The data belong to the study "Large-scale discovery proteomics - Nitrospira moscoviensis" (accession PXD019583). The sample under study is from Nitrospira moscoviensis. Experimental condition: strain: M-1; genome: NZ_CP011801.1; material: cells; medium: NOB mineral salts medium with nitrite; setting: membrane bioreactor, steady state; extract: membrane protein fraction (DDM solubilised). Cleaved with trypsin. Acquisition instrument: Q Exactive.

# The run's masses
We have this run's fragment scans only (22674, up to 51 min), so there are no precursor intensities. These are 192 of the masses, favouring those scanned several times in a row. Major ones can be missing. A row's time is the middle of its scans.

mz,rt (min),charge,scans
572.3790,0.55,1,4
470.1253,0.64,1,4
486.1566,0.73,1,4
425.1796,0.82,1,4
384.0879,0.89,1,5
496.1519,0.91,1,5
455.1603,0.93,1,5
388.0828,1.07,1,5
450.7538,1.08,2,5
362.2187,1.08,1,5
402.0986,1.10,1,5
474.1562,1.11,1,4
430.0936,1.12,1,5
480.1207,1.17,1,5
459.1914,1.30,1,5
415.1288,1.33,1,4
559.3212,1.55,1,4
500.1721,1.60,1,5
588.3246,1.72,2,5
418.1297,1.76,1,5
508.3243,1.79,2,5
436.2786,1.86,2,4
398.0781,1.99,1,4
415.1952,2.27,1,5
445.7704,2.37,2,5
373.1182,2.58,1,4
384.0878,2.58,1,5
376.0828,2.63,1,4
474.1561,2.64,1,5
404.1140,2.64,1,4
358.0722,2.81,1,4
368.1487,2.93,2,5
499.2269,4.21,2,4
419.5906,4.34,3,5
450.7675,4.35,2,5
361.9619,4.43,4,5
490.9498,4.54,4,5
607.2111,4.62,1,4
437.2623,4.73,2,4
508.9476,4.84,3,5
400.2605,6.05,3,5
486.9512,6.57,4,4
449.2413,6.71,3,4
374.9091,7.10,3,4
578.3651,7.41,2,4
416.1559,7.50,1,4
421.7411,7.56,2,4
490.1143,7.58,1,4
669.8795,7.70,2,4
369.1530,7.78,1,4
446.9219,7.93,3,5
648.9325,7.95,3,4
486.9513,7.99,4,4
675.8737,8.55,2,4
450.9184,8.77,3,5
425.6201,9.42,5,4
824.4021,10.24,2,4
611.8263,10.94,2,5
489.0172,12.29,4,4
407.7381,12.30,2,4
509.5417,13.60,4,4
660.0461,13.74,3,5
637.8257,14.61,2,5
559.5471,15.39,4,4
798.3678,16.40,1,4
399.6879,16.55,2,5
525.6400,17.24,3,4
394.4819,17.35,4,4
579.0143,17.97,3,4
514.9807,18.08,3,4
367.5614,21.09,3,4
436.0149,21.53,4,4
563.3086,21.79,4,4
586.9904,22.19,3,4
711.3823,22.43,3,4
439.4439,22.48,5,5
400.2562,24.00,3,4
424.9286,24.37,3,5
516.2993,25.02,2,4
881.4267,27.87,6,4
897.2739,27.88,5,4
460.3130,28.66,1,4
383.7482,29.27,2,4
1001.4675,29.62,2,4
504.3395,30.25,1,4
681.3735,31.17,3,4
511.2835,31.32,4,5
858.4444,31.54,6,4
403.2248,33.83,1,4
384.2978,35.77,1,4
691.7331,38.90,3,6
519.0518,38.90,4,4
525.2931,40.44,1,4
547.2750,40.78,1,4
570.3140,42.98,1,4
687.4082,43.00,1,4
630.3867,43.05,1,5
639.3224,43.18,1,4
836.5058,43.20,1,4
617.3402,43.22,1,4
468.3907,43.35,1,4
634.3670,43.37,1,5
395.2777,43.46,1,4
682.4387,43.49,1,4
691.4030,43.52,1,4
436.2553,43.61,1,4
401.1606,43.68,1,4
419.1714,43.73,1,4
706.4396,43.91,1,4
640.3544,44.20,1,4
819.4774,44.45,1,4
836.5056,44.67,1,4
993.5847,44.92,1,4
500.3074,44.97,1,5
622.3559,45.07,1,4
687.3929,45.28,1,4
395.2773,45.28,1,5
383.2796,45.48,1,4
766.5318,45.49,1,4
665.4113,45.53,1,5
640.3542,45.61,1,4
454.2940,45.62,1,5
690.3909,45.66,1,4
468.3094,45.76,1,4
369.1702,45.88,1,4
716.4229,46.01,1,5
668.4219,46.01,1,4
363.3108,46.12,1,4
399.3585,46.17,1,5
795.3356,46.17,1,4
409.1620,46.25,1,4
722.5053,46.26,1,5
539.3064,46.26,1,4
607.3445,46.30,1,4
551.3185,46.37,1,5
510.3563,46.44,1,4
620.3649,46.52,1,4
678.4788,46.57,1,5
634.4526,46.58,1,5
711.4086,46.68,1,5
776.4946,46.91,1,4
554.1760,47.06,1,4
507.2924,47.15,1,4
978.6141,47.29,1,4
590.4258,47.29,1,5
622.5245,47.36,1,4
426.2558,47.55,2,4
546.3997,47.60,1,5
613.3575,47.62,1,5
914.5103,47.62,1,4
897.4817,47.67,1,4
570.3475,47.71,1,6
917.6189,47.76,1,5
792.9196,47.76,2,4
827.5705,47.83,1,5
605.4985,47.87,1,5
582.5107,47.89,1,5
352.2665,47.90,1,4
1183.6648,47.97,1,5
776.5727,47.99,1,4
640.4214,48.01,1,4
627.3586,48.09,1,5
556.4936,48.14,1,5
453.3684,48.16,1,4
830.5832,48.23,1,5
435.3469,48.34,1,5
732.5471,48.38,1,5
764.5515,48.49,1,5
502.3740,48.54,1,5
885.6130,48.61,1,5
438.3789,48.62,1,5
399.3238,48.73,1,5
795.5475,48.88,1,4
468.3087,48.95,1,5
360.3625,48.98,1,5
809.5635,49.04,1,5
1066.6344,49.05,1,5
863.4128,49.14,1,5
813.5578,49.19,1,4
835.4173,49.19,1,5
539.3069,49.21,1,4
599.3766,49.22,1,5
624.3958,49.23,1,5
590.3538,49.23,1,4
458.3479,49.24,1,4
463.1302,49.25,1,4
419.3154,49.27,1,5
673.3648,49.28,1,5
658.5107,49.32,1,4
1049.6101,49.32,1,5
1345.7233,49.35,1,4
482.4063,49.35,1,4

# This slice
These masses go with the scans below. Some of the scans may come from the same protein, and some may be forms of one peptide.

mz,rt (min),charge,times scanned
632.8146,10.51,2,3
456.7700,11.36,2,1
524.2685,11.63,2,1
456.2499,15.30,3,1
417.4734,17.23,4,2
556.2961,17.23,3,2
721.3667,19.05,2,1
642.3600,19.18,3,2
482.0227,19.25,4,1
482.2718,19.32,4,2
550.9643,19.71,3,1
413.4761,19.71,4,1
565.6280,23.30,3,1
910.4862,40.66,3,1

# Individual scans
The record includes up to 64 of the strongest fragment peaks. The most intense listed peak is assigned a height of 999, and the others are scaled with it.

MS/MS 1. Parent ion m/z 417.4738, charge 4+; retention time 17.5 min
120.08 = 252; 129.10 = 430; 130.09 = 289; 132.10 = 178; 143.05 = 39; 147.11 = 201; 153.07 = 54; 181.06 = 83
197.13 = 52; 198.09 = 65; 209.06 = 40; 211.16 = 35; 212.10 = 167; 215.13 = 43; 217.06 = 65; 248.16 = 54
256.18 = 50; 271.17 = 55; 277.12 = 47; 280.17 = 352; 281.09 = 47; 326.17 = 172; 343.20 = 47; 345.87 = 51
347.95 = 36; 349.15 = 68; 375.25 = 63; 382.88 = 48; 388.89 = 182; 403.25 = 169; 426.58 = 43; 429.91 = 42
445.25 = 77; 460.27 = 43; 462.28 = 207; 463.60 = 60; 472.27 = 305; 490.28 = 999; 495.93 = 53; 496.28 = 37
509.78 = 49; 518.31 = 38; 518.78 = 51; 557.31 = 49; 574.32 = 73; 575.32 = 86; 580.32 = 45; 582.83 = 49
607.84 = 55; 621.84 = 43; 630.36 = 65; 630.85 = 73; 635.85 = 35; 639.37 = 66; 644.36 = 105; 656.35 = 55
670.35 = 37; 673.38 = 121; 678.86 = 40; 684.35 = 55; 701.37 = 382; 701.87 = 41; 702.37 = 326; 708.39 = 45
Interpretation: M[Oxidation]NQLERIQRSFTK
Probability correct: 0.90
Interpreted peaks: 120.08: imm F; 129.10: y1-18; 130.09: y1-17; 147.11: y1; 198.09: b2-64; 248.16: y2; 345.87: y8^3; 388.89: y9^3; 426.58: y10^3; 518.31: y8^2; 574.32: y9-17^2; 582.83: y9^2; 630.36: y10-18^2; 639.37: y10^2

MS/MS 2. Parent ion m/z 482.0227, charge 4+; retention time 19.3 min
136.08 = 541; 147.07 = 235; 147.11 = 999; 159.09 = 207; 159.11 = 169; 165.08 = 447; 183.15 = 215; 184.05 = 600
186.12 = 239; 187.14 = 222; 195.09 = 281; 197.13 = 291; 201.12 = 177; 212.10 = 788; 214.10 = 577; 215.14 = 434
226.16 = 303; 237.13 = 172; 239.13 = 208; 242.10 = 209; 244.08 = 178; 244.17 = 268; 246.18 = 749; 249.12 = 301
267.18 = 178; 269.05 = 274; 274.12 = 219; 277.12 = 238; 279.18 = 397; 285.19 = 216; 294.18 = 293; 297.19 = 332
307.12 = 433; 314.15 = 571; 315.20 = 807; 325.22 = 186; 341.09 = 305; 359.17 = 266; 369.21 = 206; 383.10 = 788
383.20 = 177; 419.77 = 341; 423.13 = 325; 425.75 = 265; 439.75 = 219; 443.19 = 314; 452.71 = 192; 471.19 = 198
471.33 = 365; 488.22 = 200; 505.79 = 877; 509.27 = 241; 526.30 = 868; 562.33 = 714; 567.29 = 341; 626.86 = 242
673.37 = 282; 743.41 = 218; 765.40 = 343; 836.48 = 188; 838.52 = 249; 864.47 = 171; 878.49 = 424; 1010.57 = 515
Interpretation: KSVPNFEIGDTVRVHVK
Probability correct: 0.99
Interpreted peaks: 147.11: y1; 246.18: y2; 297.19: b3-18; 315.20: b3; 359.17: internal-PNF; 419.77: y7^2; 488.22: internal-PNFE; 505.79: y9^2; 509.27: b5-17; 526.30: b5; 562.33: y10^2; 626.86: y11^2; 673.37: b6; 838.52: y7; 1010.57: y9

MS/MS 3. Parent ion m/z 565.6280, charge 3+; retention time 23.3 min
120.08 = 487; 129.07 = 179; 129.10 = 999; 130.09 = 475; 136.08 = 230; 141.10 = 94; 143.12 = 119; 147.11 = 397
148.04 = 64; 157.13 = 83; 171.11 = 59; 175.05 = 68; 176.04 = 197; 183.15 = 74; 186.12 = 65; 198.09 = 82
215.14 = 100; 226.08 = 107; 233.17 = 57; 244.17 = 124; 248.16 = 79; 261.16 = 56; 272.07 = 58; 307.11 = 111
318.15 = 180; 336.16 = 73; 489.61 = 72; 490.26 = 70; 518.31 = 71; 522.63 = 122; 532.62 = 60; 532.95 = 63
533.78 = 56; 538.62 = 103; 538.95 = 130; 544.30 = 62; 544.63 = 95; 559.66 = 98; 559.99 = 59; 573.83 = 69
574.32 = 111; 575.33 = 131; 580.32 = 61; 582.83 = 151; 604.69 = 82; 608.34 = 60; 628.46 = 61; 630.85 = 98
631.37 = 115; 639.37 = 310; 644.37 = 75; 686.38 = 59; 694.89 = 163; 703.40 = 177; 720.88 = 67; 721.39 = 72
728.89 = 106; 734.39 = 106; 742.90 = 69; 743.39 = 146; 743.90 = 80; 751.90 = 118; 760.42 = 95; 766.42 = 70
Relative to scan 1, this peptide measures about 28.00 Da heavier. Recurring here: that scan's y1, y2, y8^2, y9^2 and y10^2.
Interpretation: [Formyl]-M[Oxidation]NQLERIQRSFTK
Probability correct: 0.90
Interpreted peaks: 120.08: imm F; 129.10: y1-18; 130.09: y1-17; 147.11: y1; 148.04: a1; 176.04: b1; 226.08: b2-64; 248.16: y2; 272.07: b2-18; 318.15: internal-SFT-18; 336.16: internal-SFT; 518.31: y8^2; 573.83: y9-18^2; 574.32: y9-17^2; 582.83: y9^2; 630.85: y10-17^2; 639.37: y10^2; 694.89: y11-17^2; 703.40: y11^2; 751.90: y12-17^2; 760.42: y12^2; 766.42: y6

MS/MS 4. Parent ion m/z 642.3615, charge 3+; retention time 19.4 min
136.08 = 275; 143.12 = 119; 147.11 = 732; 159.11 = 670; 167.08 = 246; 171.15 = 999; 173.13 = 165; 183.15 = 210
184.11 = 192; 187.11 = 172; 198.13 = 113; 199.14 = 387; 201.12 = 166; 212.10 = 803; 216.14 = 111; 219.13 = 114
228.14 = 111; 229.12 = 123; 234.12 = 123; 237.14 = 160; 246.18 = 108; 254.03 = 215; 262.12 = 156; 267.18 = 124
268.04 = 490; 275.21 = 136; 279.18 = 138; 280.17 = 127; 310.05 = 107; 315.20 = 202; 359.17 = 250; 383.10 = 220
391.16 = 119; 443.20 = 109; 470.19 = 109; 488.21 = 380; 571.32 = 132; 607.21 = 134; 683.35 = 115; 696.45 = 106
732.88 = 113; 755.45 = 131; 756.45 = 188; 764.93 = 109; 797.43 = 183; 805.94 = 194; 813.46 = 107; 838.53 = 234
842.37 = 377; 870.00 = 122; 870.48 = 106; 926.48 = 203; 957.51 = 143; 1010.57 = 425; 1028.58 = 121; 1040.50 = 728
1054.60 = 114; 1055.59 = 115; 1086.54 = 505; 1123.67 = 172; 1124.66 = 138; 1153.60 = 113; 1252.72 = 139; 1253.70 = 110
The same neutral mass as scan 2, at another charge and at about the same time. Recurring here: scan 2's b3, y1, y2, y7 and y9.
Interpretation: KSVPNFEIGDTVRVHVK
Probability correct: 0.99
Interpreted peaks: 147.11: y1; 198.13: b2-18; 216.14: b2; 246.18: y2; 315.20: b3; 797.43: y14-17^2; 805.94: y14^2; 838.53: y7; 1010.57: y9; 1123.67: y10; 1252.72: y11

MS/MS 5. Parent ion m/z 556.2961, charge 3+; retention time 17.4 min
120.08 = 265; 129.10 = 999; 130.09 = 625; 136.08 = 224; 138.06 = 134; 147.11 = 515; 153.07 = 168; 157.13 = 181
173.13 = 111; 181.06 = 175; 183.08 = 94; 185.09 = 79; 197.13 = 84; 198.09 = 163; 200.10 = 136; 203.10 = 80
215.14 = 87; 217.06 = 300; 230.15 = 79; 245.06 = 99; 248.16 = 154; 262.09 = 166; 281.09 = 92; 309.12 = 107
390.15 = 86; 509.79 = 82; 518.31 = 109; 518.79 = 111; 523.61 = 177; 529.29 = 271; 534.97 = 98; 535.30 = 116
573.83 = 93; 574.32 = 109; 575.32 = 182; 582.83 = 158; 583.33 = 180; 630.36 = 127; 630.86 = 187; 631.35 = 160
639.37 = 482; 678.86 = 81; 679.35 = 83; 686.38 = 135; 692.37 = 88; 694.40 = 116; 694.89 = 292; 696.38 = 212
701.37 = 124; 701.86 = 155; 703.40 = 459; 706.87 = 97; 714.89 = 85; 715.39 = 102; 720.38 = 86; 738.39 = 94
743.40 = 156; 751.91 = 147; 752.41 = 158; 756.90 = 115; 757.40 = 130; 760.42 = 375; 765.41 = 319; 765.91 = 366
The same neutral mass as scan 1, at another charge and at about the same time. The peaks in common include scan 1's y1, y2, y8^2, y9^2 and y10^2.
Interpretation: M[Oxidation]NQLERIQRSFTK
Probability correct: 0.99
Interpreted peaks: 120.08: imm F; 129.10: y1-18; 130.09: y1-17; 147.11: y1; 198.09: b2-64; 230.15: y2-18; 245.06: b2-17; 248.16: y2; 262.09: b2; 390.15: b3; 509.79: y8-17^2; 518.31: y8^2; 534.97: p-64^3; 535.30: p-64^3 isotope; 573.83: y9-18^2; 574.32: y9-17^2; 582.83: y9^2; 583.33: y9^2 isotope; 630.86: y10-17^2; 639.37: y10^2; 694.40: y11-18^2; 694.89: y11-17^2; 703.40: y11^2; 751.91: y12-17^2; 752.41: y12-17^2 isotope; 760.42: y12^2

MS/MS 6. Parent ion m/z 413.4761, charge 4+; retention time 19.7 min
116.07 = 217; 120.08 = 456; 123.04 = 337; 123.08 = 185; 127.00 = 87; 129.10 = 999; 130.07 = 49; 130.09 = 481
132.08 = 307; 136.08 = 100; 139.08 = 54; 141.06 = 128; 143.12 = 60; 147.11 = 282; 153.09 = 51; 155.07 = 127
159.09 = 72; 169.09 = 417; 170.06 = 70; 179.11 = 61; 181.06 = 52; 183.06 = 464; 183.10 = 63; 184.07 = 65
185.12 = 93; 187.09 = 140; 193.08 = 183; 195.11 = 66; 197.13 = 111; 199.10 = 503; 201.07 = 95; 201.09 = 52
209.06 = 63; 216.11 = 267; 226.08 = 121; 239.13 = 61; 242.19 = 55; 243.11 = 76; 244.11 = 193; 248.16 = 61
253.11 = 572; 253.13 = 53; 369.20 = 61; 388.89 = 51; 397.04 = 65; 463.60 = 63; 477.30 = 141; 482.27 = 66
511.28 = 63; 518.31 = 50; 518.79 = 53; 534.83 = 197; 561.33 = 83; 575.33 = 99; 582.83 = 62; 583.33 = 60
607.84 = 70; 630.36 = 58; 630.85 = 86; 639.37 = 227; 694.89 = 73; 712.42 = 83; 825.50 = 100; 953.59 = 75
Compared with scan 1, the neutral mass is about 15.99 Da lighter. Shared peaks include scan 1's y1, y2, y8^2, y9^2, y9^3 and y10^2.
Interpretation: MNQLERIQRSFTK
Probability correct: 0.99
Interpreted peaks: 116.07: y2-17^2; 120.08: imm F; 129.10: y1-18; 130.09: y1-17; 147.11: y1; 248.16: y2; 388.89: y9^3; 482.27: y4; 518.31: y8^2; 582.83: y9^2; 630.36: y10-18^2; 630.85: y10-17^2; 639.37: y10^2; 694.89: y11-17^2

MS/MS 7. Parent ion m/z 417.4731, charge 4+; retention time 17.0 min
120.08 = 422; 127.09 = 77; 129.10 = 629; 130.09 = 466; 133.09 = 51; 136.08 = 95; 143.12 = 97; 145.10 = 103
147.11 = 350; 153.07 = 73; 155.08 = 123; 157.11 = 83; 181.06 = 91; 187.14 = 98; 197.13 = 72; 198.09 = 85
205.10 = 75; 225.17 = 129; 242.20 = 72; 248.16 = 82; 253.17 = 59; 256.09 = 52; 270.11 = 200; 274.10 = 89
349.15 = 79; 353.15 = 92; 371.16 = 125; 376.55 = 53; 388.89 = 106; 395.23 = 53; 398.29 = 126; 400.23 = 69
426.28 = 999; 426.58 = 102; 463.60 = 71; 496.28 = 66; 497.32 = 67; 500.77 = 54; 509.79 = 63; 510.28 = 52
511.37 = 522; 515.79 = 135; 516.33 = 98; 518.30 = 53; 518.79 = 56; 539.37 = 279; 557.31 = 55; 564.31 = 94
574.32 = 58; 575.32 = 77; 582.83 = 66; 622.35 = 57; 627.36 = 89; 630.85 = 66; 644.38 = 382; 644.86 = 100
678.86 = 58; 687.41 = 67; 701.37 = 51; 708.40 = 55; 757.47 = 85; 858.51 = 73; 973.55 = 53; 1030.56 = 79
The same precursor as scan 1 and at about the same time. Shared peaks include that scan's y1, y2, y8^2, y9^2, y9^3 and y10^3.
Interpretation: M[Oxidation]NQLERIQRSFTK
Probability correct: 0.99
Interpreted peaks: 120.08: imm F; 129.10: y1-18; 130.09: y1-17; 147.11: y1; 198.09: b2-64; 248.16: y2; 388.89: y9^3; 395.23: y3; 426.58: y10^3; 518.30: y8^2; 574.32: y9-17^2; 582.83: y9^2
Looks chimeric with: RIVGLPGDTIQVRNK, charge 4, m/z 417.25; its peaks: 426.28: b4; 516.33: y4; 539.37: b5; 757.47: y6; 858.51: y7; 973.55: y8; 1030.56: y9

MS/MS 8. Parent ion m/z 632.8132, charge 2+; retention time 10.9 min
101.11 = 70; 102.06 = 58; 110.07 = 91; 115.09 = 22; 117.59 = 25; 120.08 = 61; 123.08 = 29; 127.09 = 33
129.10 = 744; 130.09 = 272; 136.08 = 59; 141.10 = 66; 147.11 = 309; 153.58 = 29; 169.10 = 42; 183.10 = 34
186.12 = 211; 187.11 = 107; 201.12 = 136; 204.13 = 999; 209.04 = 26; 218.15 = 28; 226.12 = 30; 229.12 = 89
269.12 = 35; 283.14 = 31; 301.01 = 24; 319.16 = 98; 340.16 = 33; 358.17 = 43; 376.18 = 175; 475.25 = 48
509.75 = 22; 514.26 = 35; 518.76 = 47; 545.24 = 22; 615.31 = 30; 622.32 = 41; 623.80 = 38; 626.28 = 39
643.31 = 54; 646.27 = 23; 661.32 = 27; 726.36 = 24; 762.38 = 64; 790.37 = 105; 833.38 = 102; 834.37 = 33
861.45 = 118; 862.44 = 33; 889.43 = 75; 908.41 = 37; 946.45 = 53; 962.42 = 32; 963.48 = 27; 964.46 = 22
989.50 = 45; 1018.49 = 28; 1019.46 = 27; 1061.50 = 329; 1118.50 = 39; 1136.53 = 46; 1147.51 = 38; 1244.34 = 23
Interpretation: VEEREFVGDGK
Probability correct: 0.99
Interpreted peaks: 101.11: imm K; 102.06: imm E; 120.08: imm F; 129.10: y1-18; 130.09: y1-17; 147.11: y1; 186.12: y2-18; 187.11: y2-17; 201.12: a2; 204.13: y2; 229.12: b2; 319.16: y3; 358.17: y4-18; 376.18: y4; 475.25: y5; 509.75: y9-18^2; 514.26: b4; 518.76: y9^2; 615.31: a5; 622.32: y6; 623.80: p-18^2; 626.28: b5-17; 643.31: b5; 762.38: a6; 790.37: b6; 861.45: a7; 889.43: b7; 946.45: b8; 1018.49: y9-18; 1061.50: b9; 1118.50: b10

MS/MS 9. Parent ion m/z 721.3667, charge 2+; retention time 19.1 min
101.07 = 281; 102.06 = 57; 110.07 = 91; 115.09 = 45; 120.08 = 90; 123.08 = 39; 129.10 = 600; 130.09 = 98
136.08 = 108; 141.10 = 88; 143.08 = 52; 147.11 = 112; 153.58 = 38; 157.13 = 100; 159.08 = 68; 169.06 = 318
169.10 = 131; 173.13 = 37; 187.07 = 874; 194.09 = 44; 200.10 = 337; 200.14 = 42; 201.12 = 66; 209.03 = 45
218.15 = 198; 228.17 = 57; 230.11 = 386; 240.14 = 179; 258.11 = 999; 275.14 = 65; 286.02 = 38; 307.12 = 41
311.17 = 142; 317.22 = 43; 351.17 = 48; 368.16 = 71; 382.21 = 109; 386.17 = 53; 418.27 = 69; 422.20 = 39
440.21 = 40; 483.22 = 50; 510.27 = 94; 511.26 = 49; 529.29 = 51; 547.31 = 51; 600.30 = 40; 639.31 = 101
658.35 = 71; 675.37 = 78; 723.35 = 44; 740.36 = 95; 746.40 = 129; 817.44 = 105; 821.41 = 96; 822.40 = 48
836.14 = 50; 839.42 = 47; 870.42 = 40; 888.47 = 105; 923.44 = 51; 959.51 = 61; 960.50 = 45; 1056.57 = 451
Interpretation: [Formyl]-SAAQPAAAAQETVKA
Probability correct: 0.85
Lower-ranked matches: anything else, probability 0.15
Interpreted peaks: 101.07: imm Q; 102.06: imm E; 115.09: internal-AA-28; 141.10: internal-PA-28; 143.08: internal-AA; 159.08: a2; 169.06: b2-18; 169.10: internal-PA; 187.07: b2; 200.10: internal-AQ; 200.14: y2-18; 201.12: y2-17; 218.15: y2; 228.17: internal-VK; 230.11: a3; 240.14: internal-PAA; 258.11: b3; 311.17: internal-PAAA; 317.22: y3; 368.16: b4-18; 382.21: internal-PAAAA; 386.17: b4; 418.27: y4; 483.22: b5; 510.27: internal-PAAAAQ; 547.31: y5; 658.35: y6-17; 675.37: y6; 746.40: y7; 817.44: y8; 888.47: y9; 959.51: y10; 1056.57: y11

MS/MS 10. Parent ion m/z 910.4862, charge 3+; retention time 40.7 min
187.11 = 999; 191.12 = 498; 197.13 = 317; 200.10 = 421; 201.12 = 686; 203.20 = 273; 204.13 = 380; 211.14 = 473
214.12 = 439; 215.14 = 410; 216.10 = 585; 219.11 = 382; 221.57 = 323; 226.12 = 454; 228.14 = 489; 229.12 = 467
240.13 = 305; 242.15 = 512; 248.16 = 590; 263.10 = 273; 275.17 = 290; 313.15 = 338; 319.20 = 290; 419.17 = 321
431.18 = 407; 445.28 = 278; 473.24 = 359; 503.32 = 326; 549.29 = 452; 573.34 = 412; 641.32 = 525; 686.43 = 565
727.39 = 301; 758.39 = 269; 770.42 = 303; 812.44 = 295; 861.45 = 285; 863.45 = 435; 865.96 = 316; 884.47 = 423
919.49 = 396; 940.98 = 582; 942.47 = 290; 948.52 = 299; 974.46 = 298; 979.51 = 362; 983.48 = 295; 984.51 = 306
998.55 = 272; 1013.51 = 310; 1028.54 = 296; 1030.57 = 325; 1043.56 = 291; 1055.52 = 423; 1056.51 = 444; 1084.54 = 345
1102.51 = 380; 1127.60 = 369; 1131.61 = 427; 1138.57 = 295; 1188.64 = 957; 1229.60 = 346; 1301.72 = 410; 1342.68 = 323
Interpretation: SVEDPIFDAQVNILGTMNVLQQAVK
Probability correct: 0.90
Interpreted peaks: 187.11: b2; 431.18: b4; 445.28: y4; 473.24: internal-DPIF; 573.34: y5; 641.32: b6; 686.43: y6; 974.46: b9; 1030.57: y9; 1102.51: b10; 1131.61: y10; 1188.64: y11; 1301.72: y12

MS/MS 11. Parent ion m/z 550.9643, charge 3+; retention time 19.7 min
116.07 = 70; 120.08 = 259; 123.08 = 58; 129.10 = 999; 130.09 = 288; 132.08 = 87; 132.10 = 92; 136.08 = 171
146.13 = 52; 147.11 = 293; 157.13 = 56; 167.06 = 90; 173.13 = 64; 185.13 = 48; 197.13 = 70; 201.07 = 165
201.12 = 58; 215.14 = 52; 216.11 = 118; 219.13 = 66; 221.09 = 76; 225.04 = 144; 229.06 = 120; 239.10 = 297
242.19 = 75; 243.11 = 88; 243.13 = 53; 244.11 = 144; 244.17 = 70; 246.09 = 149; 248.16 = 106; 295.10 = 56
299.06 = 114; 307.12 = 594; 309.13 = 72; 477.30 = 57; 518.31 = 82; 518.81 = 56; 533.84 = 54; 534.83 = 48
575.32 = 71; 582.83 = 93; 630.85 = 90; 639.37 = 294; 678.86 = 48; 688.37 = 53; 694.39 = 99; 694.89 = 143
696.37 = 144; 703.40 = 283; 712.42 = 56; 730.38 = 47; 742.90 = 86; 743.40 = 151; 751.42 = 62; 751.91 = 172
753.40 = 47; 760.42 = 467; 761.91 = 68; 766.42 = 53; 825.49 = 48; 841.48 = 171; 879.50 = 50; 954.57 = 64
The same neutral mass as scan 6, in a different charge state and at about the same time. The peaks in common include that scan's y1, y2, y8^2, y9^2 and y10^2.
Interpretation: MNQLERIQRSFTK
Probability correct: 0.99
Interpreted peaks: 116.07: y2-17^2; 120.08: imm F; 129.10: y1-18; 130.09: y1-17; 147.11: y1; 229.06: b2-17; 246.09: b2; 248.16: y2; 518.31: y8^2; 582.83: y9^2; 630.85: y10-17^2; 639.37: y10^2; 694.39: y11-18^2; 694.89: y11-17^2; 703.40: y11^2; 751.42: y12-18^2; 751.91: y12-17^2; 760.42: y12^2; 766.42: y6; 879.50: y7

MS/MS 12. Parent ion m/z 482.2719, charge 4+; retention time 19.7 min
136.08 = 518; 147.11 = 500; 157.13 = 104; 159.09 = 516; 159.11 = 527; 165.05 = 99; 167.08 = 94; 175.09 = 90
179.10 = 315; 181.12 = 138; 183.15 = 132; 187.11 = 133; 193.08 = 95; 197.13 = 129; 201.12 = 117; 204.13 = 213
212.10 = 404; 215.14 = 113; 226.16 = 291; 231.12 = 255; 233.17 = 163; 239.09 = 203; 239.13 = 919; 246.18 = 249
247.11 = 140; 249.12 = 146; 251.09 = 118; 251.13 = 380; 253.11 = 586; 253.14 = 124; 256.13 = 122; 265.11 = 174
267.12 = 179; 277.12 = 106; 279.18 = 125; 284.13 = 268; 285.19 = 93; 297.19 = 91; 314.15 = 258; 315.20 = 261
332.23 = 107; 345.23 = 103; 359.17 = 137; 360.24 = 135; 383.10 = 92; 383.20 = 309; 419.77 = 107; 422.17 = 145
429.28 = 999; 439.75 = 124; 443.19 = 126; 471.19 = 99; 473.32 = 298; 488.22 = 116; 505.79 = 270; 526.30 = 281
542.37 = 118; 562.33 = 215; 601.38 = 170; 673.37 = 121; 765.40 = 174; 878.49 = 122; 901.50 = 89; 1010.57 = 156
Interpretation: KSVPNFEIGDTVRVHVK as its M+1 isotope
Probability correct: 0.99
Interpreted peaks: 147.11: y1; 246.18: y2; 297.19: b3-18; 315.20: b3; 419.77: y7^2; 505.79: y9^2; 526.30: b5; 562.33: y10^2; 673.37: b6; 1010.57: y9

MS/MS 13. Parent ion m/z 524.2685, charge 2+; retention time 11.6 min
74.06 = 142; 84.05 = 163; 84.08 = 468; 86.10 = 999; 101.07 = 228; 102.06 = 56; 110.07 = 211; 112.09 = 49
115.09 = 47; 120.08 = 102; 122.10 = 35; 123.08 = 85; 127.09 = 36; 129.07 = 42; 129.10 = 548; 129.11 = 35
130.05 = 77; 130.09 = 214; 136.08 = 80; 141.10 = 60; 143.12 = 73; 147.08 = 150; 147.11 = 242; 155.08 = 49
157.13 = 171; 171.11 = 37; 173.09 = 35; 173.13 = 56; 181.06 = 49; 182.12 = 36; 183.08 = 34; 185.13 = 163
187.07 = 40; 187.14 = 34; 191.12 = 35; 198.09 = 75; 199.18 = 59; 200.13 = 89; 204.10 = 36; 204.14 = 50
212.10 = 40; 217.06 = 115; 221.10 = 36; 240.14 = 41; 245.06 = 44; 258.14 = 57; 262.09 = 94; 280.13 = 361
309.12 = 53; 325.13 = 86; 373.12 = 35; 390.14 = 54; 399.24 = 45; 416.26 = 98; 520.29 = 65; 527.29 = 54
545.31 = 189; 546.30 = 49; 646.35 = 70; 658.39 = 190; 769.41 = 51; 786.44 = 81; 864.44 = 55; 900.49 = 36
Interpretation: M[Oxidation]NQLERIQ
Probability correct: 0.99
Interpreted peaks: 84.05: imm E-18; 86.10: imm L/I; 101.07: imm Q; 102.06: imm E; 112.09: imm R-17; 129.07: y1-18; 129.11: imm R; 130.05: y1-17; 147.08: y1; 198.09: b2-64; 245.06: b2-17; 262.09: b2; 373.12: b3-17; 390.14: b3; 399.24: y3-17; 416.26: y3; 527.29: y4-18; 545.31: y4; 658.39: y5; 769.41: y6-17; 786.44: y6; 900.49: y7

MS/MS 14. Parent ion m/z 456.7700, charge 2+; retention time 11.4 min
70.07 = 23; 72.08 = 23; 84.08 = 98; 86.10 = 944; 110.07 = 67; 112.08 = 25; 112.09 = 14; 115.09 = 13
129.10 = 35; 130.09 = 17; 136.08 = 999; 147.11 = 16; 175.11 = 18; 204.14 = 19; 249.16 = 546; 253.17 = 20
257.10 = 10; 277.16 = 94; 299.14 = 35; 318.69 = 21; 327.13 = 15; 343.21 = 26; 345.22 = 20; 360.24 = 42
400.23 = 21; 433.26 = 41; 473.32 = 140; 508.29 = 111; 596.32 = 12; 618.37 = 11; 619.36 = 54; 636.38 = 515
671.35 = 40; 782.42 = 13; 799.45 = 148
Interpretation: LYYLRGK
Probability correct: 0.99
Interpreted peaks: 84.08: imm K-17; 86.10: imm L/I; 112.09: imm R-17; 129.10: y1-18; 130.09: y1-17; 136.08: imm Y; 147.11: y1; 204.14: y2; 249.16: a2; 277.16: b2; 299.14: internal-YY-28; 318.69: y5^2; 327.13: internal-YY; 343.21: y3-17; 360.24: y3; 400.23: y6^2; 433.26: internal-YLR; 473.32: y4; 596.32: internal-YYLR; 619.36: y5-17; 636.38: y5; 782.42: y6-17; 799.45: y6

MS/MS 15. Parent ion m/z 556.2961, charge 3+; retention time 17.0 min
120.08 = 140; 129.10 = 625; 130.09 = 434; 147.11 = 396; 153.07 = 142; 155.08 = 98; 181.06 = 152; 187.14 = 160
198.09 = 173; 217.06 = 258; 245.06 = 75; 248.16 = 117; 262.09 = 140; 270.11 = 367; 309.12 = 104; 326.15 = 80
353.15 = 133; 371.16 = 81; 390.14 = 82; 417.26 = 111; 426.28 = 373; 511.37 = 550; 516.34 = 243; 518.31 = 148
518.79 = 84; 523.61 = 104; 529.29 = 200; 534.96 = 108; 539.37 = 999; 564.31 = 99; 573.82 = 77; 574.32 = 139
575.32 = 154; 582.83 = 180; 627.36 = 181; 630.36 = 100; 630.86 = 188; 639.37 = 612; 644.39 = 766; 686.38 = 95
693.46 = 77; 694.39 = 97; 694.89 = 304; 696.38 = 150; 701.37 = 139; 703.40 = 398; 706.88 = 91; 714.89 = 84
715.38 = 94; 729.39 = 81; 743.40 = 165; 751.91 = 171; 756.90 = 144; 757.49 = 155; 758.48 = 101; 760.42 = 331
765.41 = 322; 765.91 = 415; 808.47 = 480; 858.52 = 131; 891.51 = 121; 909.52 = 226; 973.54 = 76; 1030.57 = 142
Same precursor as scan 5 and at about the same time. The peaks in common include scan 5's b3, y1, y2, y8^2, y9^2, y10^2, y11^2 and y12^2.
Interpretation: M[Oxidation]NQLERIQRSFTK
Probability correct: 0.99
Interpreted peaks: 120.08: imm F; 129.10: y1-18; 130.09: y1-17; 147.11: y1; 198.09: b2-64; 245.06: b2-17; 248.16: y2; 262.09: b2; 326.15: b3-64; 390.14: b3; 518.31: y8^2; 534.96: p-64^3; 573.82: y9-18^2; 574.32: y9-17^2; 582.83: y9^2; 630.36: y10-18^2; 630.86: y10-17^2; 639.37: y10^2; 694.39: y11-18^2; 694.89: y11-17^2; 703.40: y11^2; 751.91: y12-17^2; 760.42: y12^2
Looks chimeric with: RIVGLPGDTIQVRNK, charge 3, m/z 556.00; its peaks: 417.26: y3; 426.28: b4; 539.37: b5; 644.39: y5; 808.47: b8; 858.52: y7; 909.52: b9; 973.54: y8; 1030.57: y9

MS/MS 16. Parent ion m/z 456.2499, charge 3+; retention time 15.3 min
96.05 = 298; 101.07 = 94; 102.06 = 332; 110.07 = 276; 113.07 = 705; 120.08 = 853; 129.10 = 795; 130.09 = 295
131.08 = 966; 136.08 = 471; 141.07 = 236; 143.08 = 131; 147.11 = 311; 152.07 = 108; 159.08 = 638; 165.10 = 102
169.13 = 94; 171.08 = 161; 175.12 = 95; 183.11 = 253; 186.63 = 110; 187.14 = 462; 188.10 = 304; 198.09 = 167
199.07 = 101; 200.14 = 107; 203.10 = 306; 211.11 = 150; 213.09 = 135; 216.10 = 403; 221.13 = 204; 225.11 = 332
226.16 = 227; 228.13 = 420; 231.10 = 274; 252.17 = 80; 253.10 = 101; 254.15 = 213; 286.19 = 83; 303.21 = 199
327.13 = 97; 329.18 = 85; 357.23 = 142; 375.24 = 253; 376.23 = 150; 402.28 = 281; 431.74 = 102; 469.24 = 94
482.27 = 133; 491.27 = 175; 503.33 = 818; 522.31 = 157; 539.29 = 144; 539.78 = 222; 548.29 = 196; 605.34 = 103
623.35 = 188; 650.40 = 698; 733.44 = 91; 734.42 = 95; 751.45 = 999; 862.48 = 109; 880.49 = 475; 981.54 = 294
Interpretation: GTLNTETFTVRK
Probability correct: 0.99
Interpreted peaks: 102.06: imm E; 120.08: imm F; 129.10: y1-18; 130.09: y1-17; 131.08: a2; 141.07: b2-18; 147.11: y1; 159.08: b2; 188.10: internal-NT-28; 198.09: internal-NT-18; 200.14: internal-LN-28; 203.10: internal-TE-28; 213.09: internal-TE-18; 216.10: internal-NT; 228.13: internal-LN; 231.10: internal-TE; 252.17: y4^2; 254.15: b3-18; 286.19: y2-17; 303.21: y2; 329.18: internal-TLN; 357.23: internal-TVR; 376.23: y6^2; 402.28: y3; 431.74: y7-18^2; 469.24: b5-18; 482.27: y8-18^2; 491.27: y8^2; 503.33: y4; 539.29: y9-18^2; 539.78: y9-17^2; 548.29: y9^2; 650.40: y5; 733.44: y6-18; 734.42: y6-17; 751.45: y6; 862.48: y7-18; 880.49: y7; 981.54: y8

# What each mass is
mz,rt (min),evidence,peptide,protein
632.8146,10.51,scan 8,VEEREFVGDGK,rplS
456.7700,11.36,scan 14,LYYLRGK,rplS
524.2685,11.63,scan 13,M[Oxidation]NQLERIQ,rplS
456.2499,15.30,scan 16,GTLNTETFTVRK,rplS
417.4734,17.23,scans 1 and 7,M[Oxidation]NQLERIQRSFTK,rplS
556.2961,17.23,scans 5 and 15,M[Oxidation]NQLERIQRSFTK,rplS
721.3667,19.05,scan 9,[Formyl]-SAAQPAAAAQETVKA,rplS
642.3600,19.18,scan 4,KSVPNFEIGDTVRVHVK,rplS
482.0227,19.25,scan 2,KSVPNFEIGDTVRVHVK,rplS
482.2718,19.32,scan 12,KSVPNFEIGDTVRVHVK as its M+1 isotope,rplS
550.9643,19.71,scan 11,MNQLERIQRSFTK,rplS
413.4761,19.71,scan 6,MNQLERIQRSFTK,rplS
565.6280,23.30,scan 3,[Formyl]-M[Oxidation]NQLERIQRSFTK,rplS
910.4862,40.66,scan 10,SVEDPIFDAQVNILGTMNVLQQAVK,Putative UDP-glucose 4-epimerase (A0A0K2GHX0)

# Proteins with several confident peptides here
- Scans 1, 2, 3, 4, 5, 6, 7, 8, 9, 11, 12, 13, 14, 15 and 16: 7 peptides of Large ribosomal subunit protein bL19 (rplS, A0A0K2GG95). These scans cover residues 1-30, 51-62, 96-102 and 109-134 of its 134 residues.